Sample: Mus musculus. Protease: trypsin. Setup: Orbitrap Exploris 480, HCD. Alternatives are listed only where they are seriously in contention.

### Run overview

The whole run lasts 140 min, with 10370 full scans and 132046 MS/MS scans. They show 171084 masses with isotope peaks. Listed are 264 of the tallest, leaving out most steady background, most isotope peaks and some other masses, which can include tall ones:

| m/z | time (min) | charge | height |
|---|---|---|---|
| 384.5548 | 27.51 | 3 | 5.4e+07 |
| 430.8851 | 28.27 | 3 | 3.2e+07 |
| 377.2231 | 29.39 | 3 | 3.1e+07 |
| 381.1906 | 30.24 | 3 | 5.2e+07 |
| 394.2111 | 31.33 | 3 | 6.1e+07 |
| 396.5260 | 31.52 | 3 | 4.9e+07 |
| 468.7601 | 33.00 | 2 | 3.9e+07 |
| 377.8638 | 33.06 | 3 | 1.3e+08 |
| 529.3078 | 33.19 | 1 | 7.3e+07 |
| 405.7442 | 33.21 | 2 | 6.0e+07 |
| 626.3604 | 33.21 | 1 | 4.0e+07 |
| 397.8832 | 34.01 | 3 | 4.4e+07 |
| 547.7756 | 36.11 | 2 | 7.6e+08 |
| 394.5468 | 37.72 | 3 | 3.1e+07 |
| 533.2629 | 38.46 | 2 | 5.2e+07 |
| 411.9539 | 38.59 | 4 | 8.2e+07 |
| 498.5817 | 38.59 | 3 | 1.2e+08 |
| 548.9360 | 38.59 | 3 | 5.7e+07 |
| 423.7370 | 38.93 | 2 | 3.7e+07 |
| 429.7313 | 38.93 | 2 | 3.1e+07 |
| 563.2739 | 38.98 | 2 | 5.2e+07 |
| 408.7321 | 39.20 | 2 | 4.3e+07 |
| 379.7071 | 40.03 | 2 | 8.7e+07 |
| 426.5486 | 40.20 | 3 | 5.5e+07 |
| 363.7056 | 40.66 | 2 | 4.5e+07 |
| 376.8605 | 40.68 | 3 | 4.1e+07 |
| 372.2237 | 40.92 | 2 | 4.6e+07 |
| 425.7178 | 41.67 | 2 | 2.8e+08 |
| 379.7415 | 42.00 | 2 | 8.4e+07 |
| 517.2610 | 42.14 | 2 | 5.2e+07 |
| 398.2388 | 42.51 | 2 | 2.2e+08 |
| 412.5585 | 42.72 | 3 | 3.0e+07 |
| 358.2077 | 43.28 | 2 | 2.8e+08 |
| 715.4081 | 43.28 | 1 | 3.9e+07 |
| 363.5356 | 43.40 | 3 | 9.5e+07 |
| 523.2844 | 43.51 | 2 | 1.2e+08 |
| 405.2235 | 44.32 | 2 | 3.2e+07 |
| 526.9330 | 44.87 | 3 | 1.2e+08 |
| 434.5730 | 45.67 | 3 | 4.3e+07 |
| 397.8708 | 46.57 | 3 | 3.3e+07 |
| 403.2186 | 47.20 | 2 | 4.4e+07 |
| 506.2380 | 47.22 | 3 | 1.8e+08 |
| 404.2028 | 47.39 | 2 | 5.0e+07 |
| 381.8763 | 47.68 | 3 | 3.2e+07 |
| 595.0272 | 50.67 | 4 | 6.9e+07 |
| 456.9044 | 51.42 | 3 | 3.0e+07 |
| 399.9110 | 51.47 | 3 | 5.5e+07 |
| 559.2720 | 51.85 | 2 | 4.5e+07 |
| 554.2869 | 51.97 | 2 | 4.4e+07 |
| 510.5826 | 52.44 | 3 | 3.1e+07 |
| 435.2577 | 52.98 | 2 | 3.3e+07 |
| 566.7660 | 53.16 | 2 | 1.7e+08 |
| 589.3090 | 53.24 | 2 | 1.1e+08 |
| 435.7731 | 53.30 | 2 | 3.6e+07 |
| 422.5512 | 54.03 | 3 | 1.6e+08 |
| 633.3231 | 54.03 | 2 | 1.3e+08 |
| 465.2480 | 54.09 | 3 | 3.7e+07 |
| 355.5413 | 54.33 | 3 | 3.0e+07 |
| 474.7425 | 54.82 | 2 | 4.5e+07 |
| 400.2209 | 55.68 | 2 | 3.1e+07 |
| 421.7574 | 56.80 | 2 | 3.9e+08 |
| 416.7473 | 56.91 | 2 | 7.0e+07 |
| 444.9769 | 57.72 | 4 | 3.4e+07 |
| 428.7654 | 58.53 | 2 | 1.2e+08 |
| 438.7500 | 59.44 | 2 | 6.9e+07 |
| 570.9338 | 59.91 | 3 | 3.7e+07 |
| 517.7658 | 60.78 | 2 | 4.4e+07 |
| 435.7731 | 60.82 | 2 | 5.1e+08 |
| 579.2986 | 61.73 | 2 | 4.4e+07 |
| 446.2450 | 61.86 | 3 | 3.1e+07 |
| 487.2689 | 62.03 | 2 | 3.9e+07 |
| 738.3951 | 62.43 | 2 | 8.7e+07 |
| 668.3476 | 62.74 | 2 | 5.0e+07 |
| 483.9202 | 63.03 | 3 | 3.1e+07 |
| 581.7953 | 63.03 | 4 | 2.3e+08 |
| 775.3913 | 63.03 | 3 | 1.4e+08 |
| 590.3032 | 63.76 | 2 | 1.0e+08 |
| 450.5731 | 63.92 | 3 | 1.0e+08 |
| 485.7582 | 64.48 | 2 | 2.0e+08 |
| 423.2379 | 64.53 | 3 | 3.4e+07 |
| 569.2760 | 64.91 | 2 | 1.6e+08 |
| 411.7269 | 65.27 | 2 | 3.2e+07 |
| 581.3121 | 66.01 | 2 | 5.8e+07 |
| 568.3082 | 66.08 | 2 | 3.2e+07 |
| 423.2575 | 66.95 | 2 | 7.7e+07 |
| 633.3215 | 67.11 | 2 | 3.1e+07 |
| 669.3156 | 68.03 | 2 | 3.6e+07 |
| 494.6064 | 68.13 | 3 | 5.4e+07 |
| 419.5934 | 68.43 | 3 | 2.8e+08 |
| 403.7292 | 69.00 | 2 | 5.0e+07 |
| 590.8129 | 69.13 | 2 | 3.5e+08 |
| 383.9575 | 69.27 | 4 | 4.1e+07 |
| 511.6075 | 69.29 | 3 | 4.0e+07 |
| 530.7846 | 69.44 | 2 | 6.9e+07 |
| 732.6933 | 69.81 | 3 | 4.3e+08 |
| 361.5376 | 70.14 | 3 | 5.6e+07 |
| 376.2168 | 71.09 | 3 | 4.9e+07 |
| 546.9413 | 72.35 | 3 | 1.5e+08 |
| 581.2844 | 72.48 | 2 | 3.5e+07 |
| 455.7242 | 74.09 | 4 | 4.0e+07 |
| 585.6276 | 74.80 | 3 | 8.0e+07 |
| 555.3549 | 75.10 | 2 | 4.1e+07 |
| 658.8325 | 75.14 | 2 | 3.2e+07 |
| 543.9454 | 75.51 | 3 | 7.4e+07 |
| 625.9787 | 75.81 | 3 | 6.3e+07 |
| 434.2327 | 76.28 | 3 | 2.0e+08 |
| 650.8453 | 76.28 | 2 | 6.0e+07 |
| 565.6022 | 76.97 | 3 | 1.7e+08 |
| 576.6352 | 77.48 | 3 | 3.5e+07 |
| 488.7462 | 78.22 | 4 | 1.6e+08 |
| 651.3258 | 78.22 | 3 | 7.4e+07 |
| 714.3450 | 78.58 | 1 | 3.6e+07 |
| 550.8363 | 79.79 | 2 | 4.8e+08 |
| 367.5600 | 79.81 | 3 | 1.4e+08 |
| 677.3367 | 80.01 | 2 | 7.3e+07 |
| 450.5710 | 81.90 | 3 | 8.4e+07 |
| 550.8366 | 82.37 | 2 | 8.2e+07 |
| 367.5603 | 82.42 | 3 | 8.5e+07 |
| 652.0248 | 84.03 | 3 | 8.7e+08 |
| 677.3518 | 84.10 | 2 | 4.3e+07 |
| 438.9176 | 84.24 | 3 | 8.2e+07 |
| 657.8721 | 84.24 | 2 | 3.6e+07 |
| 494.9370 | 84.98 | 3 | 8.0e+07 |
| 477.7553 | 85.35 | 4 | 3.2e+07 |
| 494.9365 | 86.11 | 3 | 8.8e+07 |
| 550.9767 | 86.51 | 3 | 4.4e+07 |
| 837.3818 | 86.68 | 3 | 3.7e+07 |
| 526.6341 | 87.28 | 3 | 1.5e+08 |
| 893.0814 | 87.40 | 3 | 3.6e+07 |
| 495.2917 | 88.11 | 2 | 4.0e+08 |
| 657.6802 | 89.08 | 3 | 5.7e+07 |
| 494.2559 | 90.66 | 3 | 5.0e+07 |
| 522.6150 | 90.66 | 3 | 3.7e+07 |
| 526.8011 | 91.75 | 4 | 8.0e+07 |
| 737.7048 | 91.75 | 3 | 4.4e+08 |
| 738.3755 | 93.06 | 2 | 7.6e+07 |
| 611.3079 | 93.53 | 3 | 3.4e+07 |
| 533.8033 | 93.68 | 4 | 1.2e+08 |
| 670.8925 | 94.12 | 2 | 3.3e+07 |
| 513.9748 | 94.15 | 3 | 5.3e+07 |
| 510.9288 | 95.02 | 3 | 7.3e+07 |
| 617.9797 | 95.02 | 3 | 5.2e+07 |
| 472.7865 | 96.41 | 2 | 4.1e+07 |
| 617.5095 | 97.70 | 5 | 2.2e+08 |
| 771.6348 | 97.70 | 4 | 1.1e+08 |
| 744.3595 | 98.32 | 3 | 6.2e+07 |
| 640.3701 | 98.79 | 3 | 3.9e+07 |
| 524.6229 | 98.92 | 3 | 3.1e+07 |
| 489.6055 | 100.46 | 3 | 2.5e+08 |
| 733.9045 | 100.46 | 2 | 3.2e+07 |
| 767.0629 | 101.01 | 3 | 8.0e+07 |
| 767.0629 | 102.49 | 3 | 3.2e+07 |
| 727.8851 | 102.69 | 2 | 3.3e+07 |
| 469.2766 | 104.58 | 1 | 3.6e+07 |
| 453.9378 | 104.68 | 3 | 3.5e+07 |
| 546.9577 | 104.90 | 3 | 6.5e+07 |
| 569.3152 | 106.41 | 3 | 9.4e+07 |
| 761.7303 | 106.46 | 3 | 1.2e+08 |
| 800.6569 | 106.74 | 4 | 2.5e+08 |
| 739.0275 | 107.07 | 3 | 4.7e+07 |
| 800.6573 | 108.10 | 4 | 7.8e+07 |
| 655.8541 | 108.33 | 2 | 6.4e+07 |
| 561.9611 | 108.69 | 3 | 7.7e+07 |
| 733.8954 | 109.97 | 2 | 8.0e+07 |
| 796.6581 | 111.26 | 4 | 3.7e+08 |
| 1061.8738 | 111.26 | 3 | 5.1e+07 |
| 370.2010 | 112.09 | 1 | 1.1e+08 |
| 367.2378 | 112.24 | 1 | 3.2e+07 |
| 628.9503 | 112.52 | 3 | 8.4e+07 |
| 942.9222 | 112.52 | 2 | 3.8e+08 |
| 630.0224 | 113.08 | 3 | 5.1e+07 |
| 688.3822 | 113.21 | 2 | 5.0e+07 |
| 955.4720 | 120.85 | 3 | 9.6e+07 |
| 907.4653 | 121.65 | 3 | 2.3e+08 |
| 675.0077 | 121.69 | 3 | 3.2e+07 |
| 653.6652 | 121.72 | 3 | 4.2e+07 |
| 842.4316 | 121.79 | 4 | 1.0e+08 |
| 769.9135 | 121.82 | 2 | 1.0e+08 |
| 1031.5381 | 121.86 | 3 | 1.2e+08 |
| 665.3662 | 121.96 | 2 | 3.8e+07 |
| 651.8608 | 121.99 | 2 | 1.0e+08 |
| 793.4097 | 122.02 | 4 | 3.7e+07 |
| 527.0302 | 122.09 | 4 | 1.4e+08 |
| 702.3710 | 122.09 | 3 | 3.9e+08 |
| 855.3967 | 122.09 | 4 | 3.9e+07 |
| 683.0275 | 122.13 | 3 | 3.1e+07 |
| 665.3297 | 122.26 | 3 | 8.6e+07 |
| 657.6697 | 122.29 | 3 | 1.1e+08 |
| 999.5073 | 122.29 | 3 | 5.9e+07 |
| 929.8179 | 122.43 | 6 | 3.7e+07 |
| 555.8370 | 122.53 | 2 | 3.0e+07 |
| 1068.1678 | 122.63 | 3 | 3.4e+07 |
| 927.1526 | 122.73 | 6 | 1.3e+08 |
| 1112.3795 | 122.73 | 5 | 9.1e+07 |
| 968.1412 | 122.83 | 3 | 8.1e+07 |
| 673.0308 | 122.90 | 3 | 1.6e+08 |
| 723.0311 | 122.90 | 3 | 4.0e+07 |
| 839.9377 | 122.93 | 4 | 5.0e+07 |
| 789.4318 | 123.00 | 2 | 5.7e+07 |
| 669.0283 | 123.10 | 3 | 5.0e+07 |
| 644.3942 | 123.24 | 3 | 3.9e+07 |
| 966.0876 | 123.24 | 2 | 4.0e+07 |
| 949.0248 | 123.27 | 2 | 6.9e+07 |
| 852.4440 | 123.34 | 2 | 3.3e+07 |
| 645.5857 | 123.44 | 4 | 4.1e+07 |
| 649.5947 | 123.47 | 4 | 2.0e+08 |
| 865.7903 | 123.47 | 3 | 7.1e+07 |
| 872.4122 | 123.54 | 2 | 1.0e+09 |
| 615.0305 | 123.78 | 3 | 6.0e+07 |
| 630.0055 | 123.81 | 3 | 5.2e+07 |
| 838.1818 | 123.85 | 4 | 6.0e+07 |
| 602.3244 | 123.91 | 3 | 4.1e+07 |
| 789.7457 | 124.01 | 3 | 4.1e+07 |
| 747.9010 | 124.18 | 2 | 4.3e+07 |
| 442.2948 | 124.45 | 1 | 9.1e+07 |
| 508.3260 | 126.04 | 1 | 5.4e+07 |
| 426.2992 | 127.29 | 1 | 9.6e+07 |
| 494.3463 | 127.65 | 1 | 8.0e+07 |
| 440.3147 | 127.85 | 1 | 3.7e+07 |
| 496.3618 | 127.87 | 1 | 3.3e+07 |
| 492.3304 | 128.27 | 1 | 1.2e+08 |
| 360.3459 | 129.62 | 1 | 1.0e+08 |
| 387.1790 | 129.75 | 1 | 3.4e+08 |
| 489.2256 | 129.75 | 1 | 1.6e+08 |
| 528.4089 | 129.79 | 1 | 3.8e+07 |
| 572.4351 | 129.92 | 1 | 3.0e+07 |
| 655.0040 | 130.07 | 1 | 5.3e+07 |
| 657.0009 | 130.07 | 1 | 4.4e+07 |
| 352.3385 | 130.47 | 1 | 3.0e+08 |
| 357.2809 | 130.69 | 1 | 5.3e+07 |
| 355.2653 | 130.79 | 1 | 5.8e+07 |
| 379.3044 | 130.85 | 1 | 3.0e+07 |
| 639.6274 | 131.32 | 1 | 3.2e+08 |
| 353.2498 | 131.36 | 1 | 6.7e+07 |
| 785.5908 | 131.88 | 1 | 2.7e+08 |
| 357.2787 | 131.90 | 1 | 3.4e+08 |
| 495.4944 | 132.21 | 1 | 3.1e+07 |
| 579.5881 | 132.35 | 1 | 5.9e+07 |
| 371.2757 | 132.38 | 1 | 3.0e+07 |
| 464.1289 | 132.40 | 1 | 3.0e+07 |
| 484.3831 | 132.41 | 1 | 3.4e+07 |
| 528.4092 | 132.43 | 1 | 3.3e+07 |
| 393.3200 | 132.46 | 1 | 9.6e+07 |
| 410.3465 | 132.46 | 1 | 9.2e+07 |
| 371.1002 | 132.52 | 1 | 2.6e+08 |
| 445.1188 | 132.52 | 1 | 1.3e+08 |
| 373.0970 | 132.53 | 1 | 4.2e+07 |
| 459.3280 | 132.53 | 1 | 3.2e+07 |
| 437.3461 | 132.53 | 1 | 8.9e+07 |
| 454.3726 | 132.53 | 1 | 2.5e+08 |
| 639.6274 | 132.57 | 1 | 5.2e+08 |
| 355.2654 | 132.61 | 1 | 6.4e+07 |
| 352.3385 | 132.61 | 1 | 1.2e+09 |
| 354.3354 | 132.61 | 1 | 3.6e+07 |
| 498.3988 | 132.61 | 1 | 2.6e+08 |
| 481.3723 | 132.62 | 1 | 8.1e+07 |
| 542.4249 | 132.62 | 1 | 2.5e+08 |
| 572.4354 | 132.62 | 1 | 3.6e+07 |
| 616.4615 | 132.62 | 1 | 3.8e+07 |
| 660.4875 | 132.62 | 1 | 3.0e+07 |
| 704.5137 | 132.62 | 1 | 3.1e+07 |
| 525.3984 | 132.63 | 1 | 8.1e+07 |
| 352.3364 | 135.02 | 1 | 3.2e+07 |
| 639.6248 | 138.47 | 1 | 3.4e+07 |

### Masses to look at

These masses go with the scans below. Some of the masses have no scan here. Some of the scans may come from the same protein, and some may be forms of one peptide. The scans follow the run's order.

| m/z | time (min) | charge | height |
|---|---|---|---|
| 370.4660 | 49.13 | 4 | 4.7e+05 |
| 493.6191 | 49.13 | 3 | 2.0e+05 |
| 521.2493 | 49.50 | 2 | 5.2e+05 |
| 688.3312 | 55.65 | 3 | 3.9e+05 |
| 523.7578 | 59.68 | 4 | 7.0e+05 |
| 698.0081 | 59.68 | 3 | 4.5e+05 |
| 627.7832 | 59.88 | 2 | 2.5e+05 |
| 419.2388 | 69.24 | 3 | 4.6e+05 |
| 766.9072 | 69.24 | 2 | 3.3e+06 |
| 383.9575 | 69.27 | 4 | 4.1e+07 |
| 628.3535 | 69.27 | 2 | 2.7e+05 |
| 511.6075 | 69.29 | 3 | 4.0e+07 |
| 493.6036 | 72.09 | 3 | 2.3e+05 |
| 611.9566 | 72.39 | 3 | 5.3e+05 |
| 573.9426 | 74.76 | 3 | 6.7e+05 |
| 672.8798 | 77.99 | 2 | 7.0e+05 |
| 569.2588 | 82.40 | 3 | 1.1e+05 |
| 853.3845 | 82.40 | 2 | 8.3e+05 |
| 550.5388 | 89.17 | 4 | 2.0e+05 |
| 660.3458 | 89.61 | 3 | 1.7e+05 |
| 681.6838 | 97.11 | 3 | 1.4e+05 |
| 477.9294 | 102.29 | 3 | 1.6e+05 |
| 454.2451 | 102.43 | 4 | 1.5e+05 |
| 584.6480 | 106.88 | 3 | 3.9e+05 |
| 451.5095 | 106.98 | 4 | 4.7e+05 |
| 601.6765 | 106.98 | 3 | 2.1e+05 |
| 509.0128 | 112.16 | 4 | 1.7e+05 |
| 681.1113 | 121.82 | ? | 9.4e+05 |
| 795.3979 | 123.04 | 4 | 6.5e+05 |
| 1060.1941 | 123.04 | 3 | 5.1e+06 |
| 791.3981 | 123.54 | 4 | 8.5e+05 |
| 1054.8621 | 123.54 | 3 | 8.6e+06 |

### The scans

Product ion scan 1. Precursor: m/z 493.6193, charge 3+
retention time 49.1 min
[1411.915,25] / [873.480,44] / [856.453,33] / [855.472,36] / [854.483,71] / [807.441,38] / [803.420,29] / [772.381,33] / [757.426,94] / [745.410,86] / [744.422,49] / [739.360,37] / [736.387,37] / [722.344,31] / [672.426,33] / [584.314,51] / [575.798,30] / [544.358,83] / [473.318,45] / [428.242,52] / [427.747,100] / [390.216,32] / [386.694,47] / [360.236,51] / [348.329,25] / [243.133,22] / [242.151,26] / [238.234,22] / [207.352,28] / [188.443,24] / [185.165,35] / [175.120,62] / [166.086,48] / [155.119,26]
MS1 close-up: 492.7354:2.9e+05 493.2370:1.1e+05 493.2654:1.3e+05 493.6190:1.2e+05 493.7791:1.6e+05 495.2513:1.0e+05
First choice: VLVHTDAAQALGKR (confidence 0.99)
Source protein: Selenocysteine lyase (Scly, Q9JLI6)
Peak identities: y1 = 175.120; a2 = 185.165; int(ALG) = 242.151; y3 = 360.236; y4 = 473.318; y5 = 544.358; y11-NH3++ = 575.798; y11++ = 584.314; y6 = 672.426; b7 = 736.387; b8 = 807.441

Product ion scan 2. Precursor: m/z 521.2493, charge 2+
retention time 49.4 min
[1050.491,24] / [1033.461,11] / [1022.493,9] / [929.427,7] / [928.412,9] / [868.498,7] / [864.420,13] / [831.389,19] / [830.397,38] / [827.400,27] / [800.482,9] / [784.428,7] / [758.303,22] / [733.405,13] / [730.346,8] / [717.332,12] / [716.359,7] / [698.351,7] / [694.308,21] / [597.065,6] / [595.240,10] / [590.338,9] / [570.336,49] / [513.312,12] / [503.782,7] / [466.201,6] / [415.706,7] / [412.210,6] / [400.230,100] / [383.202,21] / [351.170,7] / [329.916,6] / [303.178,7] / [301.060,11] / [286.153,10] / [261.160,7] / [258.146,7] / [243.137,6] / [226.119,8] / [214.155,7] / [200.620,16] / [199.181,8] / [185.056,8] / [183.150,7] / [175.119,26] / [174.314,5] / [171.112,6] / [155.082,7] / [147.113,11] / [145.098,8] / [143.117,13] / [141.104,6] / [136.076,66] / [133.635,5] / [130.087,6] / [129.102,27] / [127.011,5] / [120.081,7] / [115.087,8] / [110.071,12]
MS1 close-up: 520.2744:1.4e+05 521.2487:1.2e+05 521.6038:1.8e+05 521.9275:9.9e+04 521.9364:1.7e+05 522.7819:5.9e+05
First choice: LGIYEDM[Oxidation]GK (confidence 0.99)
Source protein: Alpha-N-acetylgalactosaminidase (Naga, Q9QWR8)
Peak identities: y1-H2O = 129.102; y1-NH3 = 130.087; immonium Y = 136.076; a2 = 143.117; y1 = 147.113; b2 = 171.112; y3 = 351.170; y4 = 466.201; y5 = 595.240; y6-CH4SO = 694.308; y6 = 758.303; b8-CH4SO = 831.389; y8 = 928.412

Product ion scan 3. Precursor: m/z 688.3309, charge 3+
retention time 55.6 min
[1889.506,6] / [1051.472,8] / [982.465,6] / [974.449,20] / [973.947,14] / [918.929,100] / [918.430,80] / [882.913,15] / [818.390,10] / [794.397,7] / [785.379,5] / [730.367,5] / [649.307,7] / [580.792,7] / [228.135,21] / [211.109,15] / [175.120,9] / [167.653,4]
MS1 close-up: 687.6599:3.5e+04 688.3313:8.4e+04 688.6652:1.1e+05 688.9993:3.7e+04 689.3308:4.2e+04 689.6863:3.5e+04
First choice: VQAEAERLDQEEAQYQR (confidence 0.90)
Source protein: Beclin-1 (Becn1, O88597)
Peak identities: y1 = 175.120; b2-NH3 = 211.109; b2 = 228.135; y13++ = 818.390; y14++ = 882.913; y15++ = 918.430; y15++ isotope = 918.929; y16-NH3++ = 973.947; y16-NH3++ isotope = 974.449; y16++ = 982.465; y8 = 1051.472

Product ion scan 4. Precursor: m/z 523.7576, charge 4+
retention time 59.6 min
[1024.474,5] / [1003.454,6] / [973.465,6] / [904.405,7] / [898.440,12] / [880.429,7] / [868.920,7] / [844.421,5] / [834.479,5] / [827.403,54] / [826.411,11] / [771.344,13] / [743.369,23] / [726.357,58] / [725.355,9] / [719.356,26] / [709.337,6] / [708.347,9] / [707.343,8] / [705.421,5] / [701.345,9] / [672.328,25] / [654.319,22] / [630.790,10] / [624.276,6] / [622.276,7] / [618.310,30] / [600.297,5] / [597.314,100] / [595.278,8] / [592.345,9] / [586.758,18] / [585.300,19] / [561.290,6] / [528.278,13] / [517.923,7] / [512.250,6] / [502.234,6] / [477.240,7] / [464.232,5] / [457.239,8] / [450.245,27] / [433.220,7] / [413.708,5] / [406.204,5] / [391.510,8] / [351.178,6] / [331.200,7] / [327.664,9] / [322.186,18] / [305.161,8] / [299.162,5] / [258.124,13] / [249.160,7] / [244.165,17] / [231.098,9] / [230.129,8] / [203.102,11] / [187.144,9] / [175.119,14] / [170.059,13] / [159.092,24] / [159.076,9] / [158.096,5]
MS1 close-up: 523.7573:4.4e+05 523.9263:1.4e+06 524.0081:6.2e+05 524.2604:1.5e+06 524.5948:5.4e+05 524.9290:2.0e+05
First choice: WAVSEVQHHDAITGTESPK (confidence 0.99)
Source protein: Epididymis-specific alpha-mannosidase (Man2b2, O54782)
Peak identities: immonium W = 159.092; a2 = 230.129; y2 = 244.165; b2 = 258.124; y3 = 331.200; y7-H2O++ = 351.178; y18++++ = 477.240; y5 = 561.290; b10-NH3++ = 586.758; b10++ = 595.278; y6-H2O = 600.297; y6 = 618.310; b11-NH3++ = 622.276; b11++ = 630.790; b6-H2O = 654.319; b6 = 672.328; y7-H2O = 701.345; y7 = 719.356; b18++ = 973.465

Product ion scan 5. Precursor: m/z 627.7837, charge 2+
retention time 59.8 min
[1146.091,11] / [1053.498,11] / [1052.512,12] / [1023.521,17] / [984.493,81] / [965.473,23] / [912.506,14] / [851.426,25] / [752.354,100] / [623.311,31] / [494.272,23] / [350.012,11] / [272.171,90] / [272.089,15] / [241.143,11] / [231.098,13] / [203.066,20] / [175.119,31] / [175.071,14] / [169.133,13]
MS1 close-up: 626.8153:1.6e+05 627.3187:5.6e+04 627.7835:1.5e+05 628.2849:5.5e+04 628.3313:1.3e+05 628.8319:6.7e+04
First choice: DSSNVEEAFTR (confidence 0.99)
Source protein: Ras-related protein Rab-43 (Rab43, Q8CG50)
Peak identities: a2 = 175.071; y1 = 175.119; b2 = 203.066; b3-H2O = 272.089; y4 = 494.272; y5 = 623.311; y6 = 752.354; y7 = 851.426; y8 = 965.473; y9 = 1052.512

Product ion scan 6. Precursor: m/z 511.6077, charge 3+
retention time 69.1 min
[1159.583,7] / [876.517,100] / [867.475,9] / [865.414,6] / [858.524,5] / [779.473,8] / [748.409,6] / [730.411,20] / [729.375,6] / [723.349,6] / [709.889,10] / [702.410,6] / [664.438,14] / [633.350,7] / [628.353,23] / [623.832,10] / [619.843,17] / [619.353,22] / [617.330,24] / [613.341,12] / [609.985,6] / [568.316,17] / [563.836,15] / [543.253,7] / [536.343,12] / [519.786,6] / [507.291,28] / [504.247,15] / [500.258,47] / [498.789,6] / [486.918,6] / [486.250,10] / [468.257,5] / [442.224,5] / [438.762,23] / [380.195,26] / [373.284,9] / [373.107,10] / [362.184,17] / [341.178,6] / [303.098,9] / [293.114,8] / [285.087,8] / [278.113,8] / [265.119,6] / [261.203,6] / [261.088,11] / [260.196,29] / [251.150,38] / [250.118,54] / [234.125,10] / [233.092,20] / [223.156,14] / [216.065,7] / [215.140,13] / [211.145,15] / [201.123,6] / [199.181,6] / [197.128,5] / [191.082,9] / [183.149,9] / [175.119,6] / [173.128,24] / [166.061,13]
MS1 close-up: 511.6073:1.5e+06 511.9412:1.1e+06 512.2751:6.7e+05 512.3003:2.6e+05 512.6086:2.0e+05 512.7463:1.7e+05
First choice: NYELHPDKYILK (confidence 0.99)
Source protein: Cathepsin D (Ctsd, P18242)
Peak identities: int(LH-CO) = 223.156; a2 = 250.118; int(LH) = 251.150; y2 = 260.196; b2-NH3 = 261.088; int(YE-CO) = 265.119; b2 = 278.113; int(YE) = 293.114; int(ELH-H2O) = 362.184; y3 = 373.284; int(ELH) = 380.195; y7++ = 438.762; int(PDKY) = 504.247; y8++ = 507.291; y4 = 536.343; int(YELH) = 543.253; y9++ = 563.836; int(PDKYI) = 617.330; y10-H2O++ = 619.353; y10-NH3++ = 619.843; y10++ = 628.353; y5 = 664.438; y11++ = 709.889; int(PDKYIL) = 730.411; y6 = 779.473; y7 = 876.517

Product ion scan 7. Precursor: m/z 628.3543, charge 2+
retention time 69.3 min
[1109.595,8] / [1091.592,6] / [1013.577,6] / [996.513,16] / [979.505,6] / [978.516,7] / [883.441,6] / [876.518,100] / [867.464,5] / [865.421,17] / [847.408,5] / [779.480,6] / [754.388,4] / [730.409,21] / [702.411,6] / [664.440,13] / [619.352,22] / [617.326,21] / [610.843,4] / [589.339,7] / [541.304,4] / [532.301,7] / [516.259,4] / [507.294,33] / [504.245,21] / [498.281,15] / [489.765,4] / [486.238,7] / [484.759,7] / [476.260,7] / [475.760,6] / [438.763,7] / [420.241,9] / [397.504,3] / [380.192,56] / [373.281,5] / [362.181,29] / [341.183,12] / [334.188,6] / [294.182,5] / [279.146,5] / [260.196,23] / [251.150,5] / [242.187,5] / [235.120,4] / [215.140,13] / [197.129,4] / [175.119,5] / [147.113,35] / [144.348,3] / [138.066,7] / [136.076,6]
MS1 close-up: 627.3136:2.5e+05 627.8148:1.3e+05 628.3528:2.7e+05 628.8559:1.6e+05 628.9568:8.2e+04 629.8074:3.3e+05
Compared with scan 6, this peptide measures about 277.11 Da lighter. The two peak together, so the shorter may have broken off the longer in the ion source. Recurring here: that scan's y2, y3, y5, y7, y7++ and y8++.
First choice: ELHPDKYILK (confidence 0.99)
Source protein: Cathepsin D (Ctsd, P18242)
Peak identities: immonium Y = 136.076; y1 = 147.113; a2 = 215.140; int(HP) = 235.120; y2-H2O = 242.187; int(LH) = 251.150; y2 = 260.196; int(PDK) = 341.183; b3-H2O = 362.181; y3 = 373.281; b3 = 380.192; y7++ = 438.763; int(PDKY) = 504.245; y8++ = 507.294; int(PDKYI) = 617.326; precursor-H2O++ = 619.352; y5 = 664.440; int(PDKYIL) = 730.409; b7-H2O = 865.421; y7 = 876.518; b8 = 996.513; y8 = 1013.577; b9-H2O = 1091.592; b9 = 1109.595

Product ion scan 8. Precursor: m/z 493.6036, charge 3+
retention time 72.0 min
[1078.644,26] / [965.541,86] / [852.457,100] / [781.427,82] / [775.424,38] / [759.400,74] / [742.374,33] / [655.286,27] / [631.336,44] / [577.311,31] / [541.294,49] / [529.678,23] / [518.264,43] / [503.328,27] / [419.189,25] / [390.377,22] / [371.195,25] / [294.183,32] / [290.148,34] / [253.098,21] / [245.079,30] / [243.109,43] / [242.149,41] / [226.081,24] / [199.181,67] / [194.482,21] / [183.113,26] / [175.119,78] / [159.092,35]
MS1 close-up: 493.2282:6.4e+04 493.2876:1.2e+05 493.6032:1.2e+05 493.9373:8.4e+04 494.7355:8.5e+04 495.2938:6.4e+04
First choice: SANGAILAYDISKR (confidence 0.90)
Source protein: Ras-related protein Rab-43 (Rab43, Q8CG50)
Peak identities: y1 = 175.119; int(GAI) = 242.149; int(ANG) = 243.109; y4 = 503.328; y6 = 781.427; y7 = 852.457; y8 = 965.541; y9 = 1078.644

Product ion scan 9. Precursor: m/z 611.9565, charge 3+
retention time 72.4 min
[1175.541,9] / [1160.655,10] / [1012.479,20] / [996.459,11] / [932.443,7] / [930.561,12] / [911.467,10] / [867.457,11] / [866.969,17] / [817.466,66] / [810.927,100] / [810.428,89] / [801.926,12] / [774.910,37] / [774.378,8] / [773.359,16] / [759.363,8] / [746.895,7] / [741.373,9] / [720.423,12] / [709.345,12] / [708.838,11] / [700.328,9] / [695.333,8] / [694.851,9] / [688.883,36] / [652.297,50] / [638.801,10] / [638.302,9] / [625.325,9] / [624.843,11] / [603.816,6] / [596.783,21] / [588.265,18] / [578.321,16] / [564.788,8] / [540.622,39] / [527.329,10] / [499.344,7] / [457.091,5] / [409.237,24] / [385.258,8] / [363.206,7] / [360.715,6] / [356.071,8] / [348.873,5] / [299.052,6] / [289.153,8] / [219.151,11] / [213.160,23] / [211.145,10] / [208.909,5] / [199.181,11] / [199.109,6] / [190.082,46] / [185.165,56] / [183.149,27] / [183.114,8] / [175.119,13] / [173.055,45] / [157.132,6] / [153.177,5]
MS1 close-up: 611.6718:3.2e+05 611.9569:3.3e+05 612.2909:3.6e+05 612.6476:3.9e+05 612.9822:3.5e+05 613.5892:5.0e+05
First choice: KAYWQVHM[Oxidation]DQLEVGN (confidence 0.98)
Source protein: Cathepsin D (Ctsd, P18242)
Peak identities: y2-NH3 = 173.055; b2-NH3 = 183.114; y2 = 190.082; y3 = 289.153; b3 = 363.206; b9++ = 588.265; b10++ = 652.297; b11-NH3++ = 700.328; b11++ = 708.838; b11++ isotope = 709.345; b12++ = 773.359; y7 = 774.378; b9 = 1175.541

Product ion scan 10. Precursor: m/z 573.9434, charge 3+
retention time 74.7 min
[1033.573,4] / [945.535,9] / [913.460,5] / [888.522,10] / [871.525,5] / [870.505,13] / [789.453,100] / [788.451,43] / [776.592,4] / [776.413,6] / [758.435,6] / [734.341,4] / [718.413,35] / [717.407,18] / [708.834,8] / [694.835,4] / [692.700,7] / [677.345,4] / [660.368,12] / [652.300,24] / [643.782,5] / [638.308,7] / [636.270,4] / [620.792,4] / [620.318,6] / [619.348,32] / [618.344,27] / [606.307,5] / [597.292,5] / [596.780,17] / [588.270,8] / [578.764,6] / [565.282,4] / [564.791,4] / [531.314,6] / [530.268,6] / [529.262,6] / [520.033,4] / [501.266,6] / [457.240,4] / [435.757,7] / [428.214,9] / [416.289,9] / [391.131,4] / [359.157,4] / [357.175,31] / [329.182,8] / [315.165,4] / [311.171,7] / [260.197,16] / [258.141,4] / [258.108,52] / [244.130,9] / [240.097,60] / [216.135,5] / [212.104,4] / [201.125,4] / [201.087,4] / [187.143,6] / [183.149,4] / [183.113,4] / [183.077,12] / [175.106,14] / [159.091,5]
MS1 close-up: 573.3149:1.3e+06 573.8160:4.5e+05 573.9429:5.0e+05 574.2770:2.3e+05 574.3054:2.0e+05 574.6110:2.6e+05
Relative to scan 9, the neutral mass is about 114.04 Da lighter. Shared peaks include that scan's b9++, b10++ and b11++.
First choice: KAYWQVHM[Oxidation]DQLEVG (confidence 0.80)
Source protein: Cathepsin D (Ctsd, P18242), if the peptide is right
Peak identities: immonium W = 159.091; y2 = 175.106; b2-NH3 = 183.113; b7++ = 457.240; b9++ = 588.270; b10-NH3++ = 643.782; b10++ = 652.300; b5 = 677.345; b11++ = 708.834; b6 = 776.413; b7 = 913.460

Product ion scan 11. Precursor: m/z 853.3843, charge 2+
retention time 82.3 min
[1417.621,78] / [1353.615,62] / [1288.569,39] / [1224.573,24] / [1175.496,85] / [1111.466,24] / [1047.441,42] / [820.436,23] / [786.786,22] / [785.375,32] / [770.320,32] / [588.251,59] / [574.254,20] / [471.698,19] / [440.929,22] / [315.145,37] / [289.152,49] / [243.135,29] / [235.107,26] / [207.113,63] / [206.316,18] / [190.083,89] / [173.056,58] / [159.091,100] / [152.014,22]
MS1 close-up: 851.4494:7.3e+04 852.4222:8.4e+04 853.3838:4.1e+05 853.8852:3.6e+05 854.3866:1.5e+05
Relative to scan 9, the neutral mass is about 128.09 Da lighter. The peaks in common include that scan's y2 and y3. Moved by the same mass, divided by the ion's charge: that scan's b3 to 235.107 (b2 here), b9 to 1047.441 (b8 here), b10++ to 588.251 (b9++ here).
First choice: AYWQVHM[Oxidation]DQLEVGN (confidence 0.99)
Source protein: Cathepsin D (Ctsd, P18242)
Peak identities: immonium W = 159.091; y2-NH3 = 173.056; y2 = 190.083; a2 = 207.113; b2 = 235.107; int(LE) = 243.135; y3 = 289.152; int(WQ) = 315.145; b9++ = 588.251; b6 = 785.375; b8 = 1047.441; b9 = 1175.496; b10 = 1288.569; b11 = 1417.621

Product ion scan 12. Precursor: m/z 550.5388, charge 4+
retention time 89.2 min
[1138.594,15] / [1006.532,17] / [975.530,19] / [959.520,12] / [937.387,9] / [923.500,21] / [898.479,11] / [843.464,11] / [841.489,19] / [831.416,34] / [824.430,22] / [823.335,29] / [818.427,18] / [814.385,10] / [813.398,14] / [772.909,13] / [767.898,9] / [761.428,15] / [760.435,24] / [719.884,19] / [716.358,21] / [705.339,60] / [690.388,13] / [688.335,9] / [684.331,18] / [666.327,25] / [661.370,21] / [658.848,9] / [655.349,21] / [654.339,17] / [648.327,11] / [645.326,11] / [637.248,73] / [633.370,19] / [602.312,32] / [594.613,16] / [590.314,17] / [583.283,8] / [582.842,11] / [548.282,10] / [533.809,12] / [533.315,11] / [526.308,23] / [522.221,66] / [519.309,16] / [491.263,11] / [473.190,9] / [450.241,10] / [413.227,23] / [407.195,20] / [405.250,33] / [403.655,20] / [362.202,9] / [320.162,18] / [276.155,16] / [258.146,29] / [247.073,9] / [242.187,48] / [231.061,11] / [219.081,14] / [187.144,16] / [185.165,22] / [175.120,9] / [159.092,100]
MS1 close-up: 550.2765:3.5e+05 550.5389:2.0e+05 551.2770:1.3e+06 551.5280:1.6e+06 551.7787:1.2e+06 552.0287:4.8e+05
First choice: RQQLELDDELKSVENQVR (confidence 0.90)
Source protein: Beclin-1 (Becn1, O88597)
Peak identities: y1 = 175.120; b3 = 413.227; b4 = 526.308; y5 = 645.326; b5 = 655.349; y11++ = 658.848; y12++ = 716.358; y13++ = 772.909; y7 = 831.416; y8 = 959.520

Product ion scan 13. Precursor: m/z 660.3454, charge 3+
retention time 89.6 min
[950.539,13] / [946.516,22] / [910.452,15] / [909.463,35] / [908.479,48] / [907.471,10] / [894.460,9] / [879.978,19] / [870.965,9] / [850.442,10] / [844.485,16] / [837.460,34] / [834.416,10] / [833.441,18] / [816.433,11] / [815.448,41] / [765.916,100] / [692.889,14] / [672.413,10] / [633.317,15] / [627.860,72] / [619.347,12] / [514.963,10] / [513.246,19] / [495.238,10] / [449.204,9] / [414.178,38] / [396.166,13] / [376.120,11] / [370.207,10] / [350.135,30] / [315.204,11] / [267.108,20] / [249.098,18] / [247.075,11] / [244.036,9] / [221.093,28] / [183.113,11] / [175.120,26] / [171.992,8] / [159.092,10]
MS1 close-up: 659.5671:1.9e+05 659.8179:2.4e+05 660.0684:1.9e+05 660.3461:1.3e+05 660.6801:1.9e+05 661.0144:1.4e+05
First choice: YGEVFEPTVERGELVVR (confidence 0.90)
Source protein: Tyrosine-protein kinase receptor UFO (Axl, Q00993)
Peak identities: y1 = 175.120; b2 = 221.093; b3 = 350.135; b4 = 449.204; y11-NH3++ = 619.347; y11++ = 627.860; y6 = 672.413; y13++ = 765.916; y14++ = 815.448; y15-H2O++ = 870.965; y15++ = 879.978; b16-NH3++ = 894.460; y16++ = 908.479

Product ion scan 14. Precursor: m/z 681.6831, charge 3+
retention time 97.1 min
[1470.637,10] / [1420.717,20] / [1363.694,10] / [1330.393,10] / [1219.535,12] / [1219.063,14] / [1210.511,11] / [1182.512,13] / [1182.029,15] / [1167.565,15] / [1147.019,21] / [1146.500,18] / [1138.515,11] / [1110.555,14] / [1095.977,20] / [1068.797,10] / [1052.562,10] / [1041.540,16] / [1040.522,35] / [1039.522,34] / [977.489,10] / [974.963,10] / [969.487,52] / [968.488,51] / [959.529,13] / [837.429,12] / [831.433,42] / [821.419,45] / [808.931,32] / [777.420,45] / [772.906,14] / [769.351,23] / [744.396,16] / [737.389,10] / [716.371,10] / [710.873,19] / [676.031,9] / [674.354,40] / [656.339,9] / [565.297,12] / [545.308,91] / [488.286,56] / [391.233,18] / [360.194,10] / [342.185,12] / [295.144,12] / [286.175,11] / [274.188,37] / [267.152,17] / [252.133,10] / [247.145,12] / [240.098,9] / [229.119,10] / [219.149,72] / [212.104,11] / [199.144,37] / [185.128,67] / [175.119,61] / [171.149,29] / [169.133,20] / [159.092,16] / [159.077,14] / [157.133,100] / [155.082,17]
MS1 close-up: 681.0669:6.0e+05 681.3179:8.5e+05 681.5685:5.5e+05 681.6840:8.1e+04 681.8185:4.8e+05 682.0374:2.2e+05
Against scan 12, the neutral mass is about 156.10 Da lighter. Recurring here: that scan's y1, y7, y8, y12++ and y13++.
First choice: QQLELDDELKSVENQVR (confidence 0.90)
Source protein: Beclin-1 (Becn1, O88597)
Peak identities: y1 = 175.119; b2-NH3 = 240.098; y2 = 274.188; y12++ = 716.371; y6 = 744.396; y13++ = 772.906; y7 = 831.433; y14++ = 837.429; y8 = 959.529

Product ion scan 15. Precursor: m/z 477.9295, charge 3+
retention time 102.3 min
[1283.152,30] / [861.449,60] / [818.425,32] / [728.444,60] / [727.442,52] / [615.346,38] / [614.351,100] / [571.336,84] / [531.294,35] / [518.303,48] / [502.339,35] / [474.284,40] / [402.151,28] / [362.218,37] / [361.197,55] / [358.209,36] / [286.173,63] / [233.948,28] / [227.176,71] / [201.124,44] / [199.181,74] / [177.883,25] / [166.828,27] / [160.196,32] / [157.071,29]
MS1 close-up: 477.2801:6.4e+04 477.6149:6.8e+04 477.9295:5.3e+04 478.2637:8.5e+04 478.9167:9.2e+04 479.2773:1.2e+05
First choice: IRTFLDDPIWR (confidence 0.90)
Source protein: Cytoplasmic FMR1-interacting protein 1 (Cyfip1, Q7TMB8)
Peak identities: y4++ = 286.173; y2 = 361.197; y3 = 474.284; b4 = 518.303; y4 = 571.336; b7 = 861.449

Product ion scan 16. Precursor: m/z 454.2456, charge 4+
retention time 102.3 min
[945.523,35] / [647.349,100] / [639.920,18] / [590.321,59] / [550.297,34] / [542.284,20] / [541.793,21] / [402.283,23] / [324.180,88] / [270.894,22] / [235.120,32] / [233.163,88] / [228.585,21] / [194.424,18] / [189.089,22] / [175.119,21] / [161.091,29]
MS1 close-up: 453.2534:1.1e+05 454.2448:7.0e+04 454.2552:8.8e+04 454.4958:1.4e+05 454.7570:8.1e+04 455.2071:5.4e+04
First choice: STFLSVPHWIEDVRK (confidence 0.90)
Source protein: Ras-related protein Rab-43 (Rab43, Q8CG50)
Peak identities: a2 = 161.091; b2 = 189.089; y3 = 402.283; y8++ = 541.793; y9++ = 590.321; y7 = 945.523

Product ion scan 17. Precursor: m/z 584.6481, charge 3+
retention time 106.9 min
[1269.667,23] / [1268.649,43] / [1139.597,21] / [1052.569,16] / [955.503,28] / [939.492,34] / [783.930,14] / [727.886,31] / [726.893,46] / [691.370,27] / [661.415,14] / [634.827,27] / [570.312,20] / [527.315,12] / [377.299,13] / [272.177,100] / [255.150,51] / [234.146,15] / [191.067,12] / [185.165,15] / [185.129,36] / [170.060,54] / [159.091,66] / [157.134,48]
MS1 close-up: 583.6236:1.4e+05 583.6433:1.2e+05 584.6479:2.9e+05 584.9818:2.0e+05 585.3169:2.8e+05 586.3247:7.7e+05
First choice: WIAIESLADRVYTSK (confidence 0.99)
Source protein: Tyrosine-protein kinase receptor UFO (Axl, Q00993) (or a close relative)
Peak identities: int(IA-CO) = 157.134; immonium W = 159.091; int(IA) = 185.129; y2 = 234.146; a2 = 272.177; y10++ = 570.312; y11++ = 634.827; y12++ = 691.370; y13++ = 726.893; y8 = 939.492; y9 = 1052.569; y10 = 1139.597; y11 = 1268.649

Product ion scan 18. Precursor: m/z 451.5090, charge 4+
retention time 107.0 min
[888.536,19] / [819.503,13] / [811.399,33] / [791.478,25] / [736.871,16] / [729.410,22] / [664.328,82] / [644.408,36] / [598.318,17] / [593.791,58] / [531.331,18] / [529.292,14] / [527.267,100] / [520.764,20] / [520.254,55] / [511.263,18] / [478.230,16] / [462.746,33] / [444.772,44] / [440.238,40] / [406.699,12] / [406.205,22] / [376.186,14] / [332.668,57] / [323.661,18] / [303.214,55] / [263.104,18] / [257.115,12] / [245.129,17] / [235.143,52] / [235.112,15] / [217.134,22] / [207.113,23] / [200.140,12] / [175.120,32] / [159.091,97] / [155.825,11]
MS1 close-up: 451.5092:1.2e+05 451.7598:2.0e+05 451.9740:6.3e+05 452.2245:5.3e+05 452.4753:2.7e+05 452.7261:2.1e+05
First choice: TGIKESLWPFLIDKR (confidence 0.99)
Source protein: Methionine adenosyltransferase 2 subunit beta (Mat2b, Q99LB6)
Peak identities: immonium W = 159.091; y1 = 175.120; y2 = 303.214; y7++ = 444.772; b5 = 529.292; y4 = 531.331; b6-H2O = 598.318; y5 = 644.408; b7 = 729.410; y6 = 791.478; y7 = 888.536
Probably mixed in: VYADGIFDLFHSGHAR (4+, m/z 451.97): y4 = 440.238; y5 = 527.267; y6 = 664.328; y7 = 811.399

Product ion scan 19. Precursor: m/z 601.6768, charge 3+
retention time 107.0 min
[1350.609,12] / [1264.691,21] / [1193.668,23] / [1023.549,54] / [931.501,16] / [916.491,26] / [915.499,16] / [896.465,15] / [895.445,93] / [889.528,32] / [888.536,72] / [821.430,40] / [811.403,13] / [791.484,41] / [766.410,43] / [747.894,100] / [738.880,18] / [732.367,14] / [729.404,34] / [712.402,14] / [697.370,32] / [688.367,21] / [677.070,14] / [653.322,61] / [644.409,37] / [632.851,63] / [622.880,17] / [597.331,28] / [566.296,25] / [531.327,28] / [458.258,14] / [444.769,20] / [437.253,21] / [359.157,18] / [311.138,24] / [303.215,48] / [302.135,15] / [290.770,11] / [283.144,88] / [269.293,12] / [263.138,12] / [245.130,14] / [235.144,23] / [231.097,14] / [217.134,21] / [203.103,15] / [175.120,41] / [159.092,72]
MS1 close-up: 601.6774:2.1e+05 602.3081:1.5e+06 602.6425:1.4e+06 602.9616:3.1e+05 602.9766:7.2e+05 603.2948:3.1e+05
Same neutral mass as scan 18, at another charge and at about the same time. Recurring here: scan 18's b7, y1, y2, y4, y5, y6, y7 and y7++.
First choice: TGIKESLWPFLIDKR (confidence 0.99)
Source protein: Methionine adenosyltransferase 2 subunit beta (Mat2b, Q99LB6)
Peak identities: immonium W = 159.092; y1 = 175.120; y2 = 303.215; y7++ = 444.769; b8++ = 458.258; y4 = 531.327; y5 = 644.409; b7 = 729.404; y6 = 791.484; y7 = 888.536; b8 = 915.499

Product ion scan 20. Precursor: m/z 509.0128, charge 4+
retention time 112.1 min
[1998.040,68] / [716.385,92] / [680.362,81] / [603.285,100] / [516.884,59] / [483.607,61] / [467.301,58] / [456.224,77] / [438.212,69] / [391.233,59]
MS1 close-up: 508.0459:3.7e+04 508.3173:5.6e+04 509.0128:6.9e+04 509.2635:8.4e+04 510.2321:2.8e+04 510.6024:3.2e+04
First choice: DRPSFAELREDLENTLK (confidence 0.60)
Source protein: Tyrosine-protein kinase receptor UFO (Axl, Q00993), if the peptide is right
Peak identities: b4-H2O = 438.212; b4 = 456.224; b5 = 603.285; y11++ = 680.362

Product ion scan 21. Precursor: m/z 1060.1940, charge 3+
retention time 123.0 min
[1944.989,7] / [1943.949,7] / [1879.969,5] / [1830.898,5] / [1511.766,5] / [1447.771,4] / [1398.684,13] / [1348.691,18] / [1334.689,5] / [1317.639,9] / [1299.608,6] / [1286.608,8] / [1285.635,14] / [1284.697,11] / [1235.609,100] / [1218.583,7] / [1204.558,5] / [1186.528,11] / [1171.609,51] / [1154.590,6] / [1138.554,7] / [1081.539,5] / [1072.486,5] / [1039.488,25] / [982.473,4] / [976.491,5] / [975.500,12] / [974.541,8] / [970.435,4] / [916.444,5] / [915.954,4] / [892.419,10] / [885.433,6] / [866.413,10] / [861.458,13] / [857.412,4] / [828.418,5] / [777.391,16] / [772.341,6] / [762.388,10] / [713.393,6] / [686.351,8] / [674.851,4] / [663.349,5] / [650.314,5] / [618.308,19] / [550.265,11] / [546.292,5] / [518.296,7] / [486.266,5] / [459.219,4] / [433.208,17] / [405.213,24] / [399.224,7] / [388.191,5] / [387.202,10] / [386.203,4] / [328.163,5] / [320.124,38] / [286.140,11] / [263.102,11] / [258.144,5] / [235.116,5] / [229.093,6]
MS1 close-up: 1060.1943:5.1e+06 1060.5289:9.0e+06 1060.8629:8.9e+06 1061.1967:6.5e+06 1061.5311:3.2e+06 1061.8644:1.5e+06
First choice: FDGILGM[Oxidation]GYPHISVNNVLPVFDNLM[Oxidation]QQK (confidence 0.99)
Source protein: Cathepsin D (Ctsd, P18242)
Peak identities: int(NN) = 229.093; y2-NH3 = 258.144; b2 = 263.102; int(DGI) = 286.140; b3 = 320.124; int(VNN) = 328.163; y3-NH3 = 386.203; int(DGIL) = 399.224; a4 = 405.213; b4 = 433.208; y4-CH4SO = 486.266; a5 = 518.296; b5 = 546.292; y4 = 550.265; y10++ = 618.308; b12-H2O++ = 650.314; y5 = 663.349; y11++ = 674.851; b7-CH4SO = 686.351; y6-CH4SO = 713.393; y6 = 777.391; y7-CH4SO = 828.418; b16-H2O++ = 857.412; b16++ = 866.413; y7 = 892.419; b17++ = 915.954; b9 = 970.435; y8 = 1039.488; y9 = 1138.554; y10-CH4SO = 1171.609; b11-H2O = 1186.528; y10-NH3 = 1218.583; y10 = 1235.609; y11-CH4SO = 1284.697; b12-H2O = 1299.608; b12 = 1317.639; y11 = 1348.691; y12 = 1447.771; b17 = 1830.898; b18-CH4SO = 1879.969

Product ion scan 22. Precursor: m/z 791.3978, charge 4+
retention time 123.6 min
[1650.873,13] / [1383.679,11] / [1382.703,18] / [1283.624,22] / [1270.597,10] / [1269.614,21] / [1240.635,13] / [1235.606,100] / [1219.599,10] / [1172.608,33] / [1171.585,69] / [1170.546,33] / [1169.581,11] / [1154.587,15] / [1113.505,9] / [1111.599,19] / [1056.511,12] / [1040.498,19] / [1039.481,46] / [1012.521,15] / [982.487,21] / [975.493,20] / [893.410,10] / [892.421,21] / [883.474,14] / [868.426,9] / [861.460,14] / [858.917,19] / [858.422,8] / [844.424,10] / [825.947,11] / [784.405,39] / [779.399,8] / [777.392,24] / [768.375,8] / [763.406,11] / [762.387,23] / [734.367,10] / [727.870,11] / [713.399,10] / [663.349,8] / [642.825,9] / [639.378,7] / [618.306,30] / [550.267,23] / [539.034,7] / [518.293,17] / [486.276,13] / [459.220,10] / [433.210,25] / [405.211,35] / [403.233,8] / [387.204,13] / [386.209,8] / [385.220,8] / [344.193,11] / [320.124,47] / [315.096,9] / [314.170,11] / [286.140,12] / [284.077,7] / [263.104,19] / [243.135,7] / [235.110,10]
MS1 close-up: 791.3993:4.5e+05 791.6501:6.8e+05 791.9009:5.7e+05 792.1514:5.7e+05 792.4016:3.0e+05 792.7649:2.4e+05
Relative to scan 21, this peptide measures about 16.00 Da lighter. Recurring here: that scan's b4, y4, y5, y6, y7, y8, y10 and y10++. Shifted by that mass, divided by the ion's charge: that scan's b16++ to 858.422.
First choice: FDGILGMGYPHISVNNVLPVFDNLM[Oxidation]QQK (confidence 0.90)
Source protein: Cathepsin D (Ctsd, P18242)
Peak identities: a2 = 235.110; b2 = 263.104; int(DGI) = 286.140; b3 = 320.124; y3-H2O = 385.220; y3-NH3 = 386.209; y3 = 403.233; a4 = 405.211; b4 = 433.210; y4 = 550.267; y10++ = 618.306; y5 = 663.349; y6-CH4SO = 713.399; b7 = 734.367; y6 = 777.392; b16++ = 858.422; y7 = 892.421; y8-CH4SO = 975.493; y8 = 1039.481; b11-H2O = 1170.546; y10 = 1235.606; b12-H2O = 1283.624

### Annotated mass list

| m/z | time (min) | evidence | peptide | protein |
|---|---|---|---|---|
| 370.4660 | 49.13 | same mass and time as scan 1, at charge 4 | VLVHTDAAQALGKR | Scly |
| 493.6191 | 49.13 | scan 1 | VLVHTDAAQALGKR | Scly |
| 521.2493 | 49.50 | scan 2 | LGIYEDM[Oxidation]GK | Naga |
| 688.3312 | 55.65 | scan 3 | VQAEAERLDQEEAQYQR | Becn1 |
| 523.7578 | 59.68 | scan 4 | WAVSEVQHHDAITGTESPK | Man2b2 |
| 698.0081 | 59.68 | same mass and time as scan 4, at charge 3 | WAVSEVQHHDAITGTESPK | Man2b2 |
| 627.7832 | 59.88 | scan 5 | DSSNVEEAFTR | Rab43 |
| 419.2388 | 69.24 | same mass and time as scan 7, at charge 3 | ELHPDKYILK | Ctsd |
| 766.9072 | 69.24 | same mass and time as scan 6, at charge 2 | NYELHPDKYILK | Ctsd |
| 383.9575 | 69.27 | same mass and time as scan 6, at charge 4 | NYELHPDKYILK | Ctsd |
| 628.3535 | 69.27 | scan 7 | ELHPDKYILK | Ctsd |
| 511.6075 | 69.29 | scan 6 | NYELHPDKYILK | Ctsd |
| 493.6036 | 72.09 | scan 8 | SANGAILAYDISKR | Rab43 |
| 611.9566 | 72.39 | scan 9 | KAYWQVHM[Oxidation]DQLEVGN | Ctsd |
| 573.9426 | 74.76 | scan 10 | KAYWQVHM[Oxidation]DQLEVG (uncertain) | Ctsd, if the peptide is right |
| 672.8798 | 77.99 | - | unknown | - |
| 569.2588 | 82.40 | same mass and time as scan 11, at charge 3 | AYWQVHM[Oxidation]DQLEVGN | Ctsd |
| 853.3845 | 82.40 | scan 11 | AYWQVHM[Oxidation]DQLEVGN | Ctsd |
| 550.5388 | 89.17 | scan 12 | RQQLELDDELKSVENQVR | Becn1 |
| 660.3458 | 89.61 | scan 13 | YGEVFEPTVERGELVVR | Axl |
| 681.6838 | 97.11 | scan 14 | QQLELDDELKSVENQVR | Becn1 |
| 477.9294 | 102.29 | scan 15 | IRTFLDDPIWR | Cyfip1 |
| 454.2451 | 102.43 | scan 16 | STFLSVPHWIEDVRK | Rab43 |
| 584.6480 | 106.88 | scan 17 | WIAIESLADRVYTSK | Axl (or a close relative) |
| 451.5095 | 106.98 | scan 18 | TGIKESLWPFLIDKR | Mat2b |
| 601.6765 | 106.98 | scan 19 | TGIKESLWPFLIDKR | Mat2b |
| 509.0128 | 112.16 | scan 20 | DRPSFAELREDLENTLK (uncertain) | Axl, if the peptide is right |
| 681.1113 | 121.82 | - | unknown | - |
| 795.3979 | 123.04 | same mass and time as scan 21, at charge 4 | FDGILGM[Oxidation]GYPHISVNNVLPVFDNLM[Oxidation]QQK | Ctsd |
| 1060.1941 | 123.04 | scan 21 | FDGILGM[Oxidation]GYPHISVNNVLPVFDNLM[Oxidation]QQK | Ctsd |
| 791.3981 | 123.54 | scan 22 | FDGILGMGYPHISVNNVLPVFDNLM[Oxidation]QQK | Ctsd |
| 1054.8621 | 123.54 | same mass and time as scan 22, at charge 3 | FDGILGMGYPHISVNNVLPVFDNLM[Oxidation]QQK | Ctsd |

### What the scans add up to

- Scans 3, 12 and 14: 3 peptides of Beclin-1 (Becn1, O88597). These scans cover residues 213-229 and 236-253 of its 448 residues.
- Scans 5, 8 and 16: 3 peptides of Ras-related protein Rab-43 (Rab43, Q8CG50). These scans cover residues 88-116 and 163-173 of its 210 residues.
- Scans 6, 7, 9, 11, 21 and 22: 5 peptides of Cathepsin D (Ctsd, P18242). These scans cover residues 193-220, 265-279 and 344-355 of its 410 residues. Scan 10 may belong here too.
- Scans 13 and 17: 2 peptides of Tyrosine-protein kinase receptor UFO (Axl, Q00993). These scans cover residues 475-491 and 709-723 of its 888 residues. 1 of the peptides could also come from a close relative. Scan 20 may belong here too.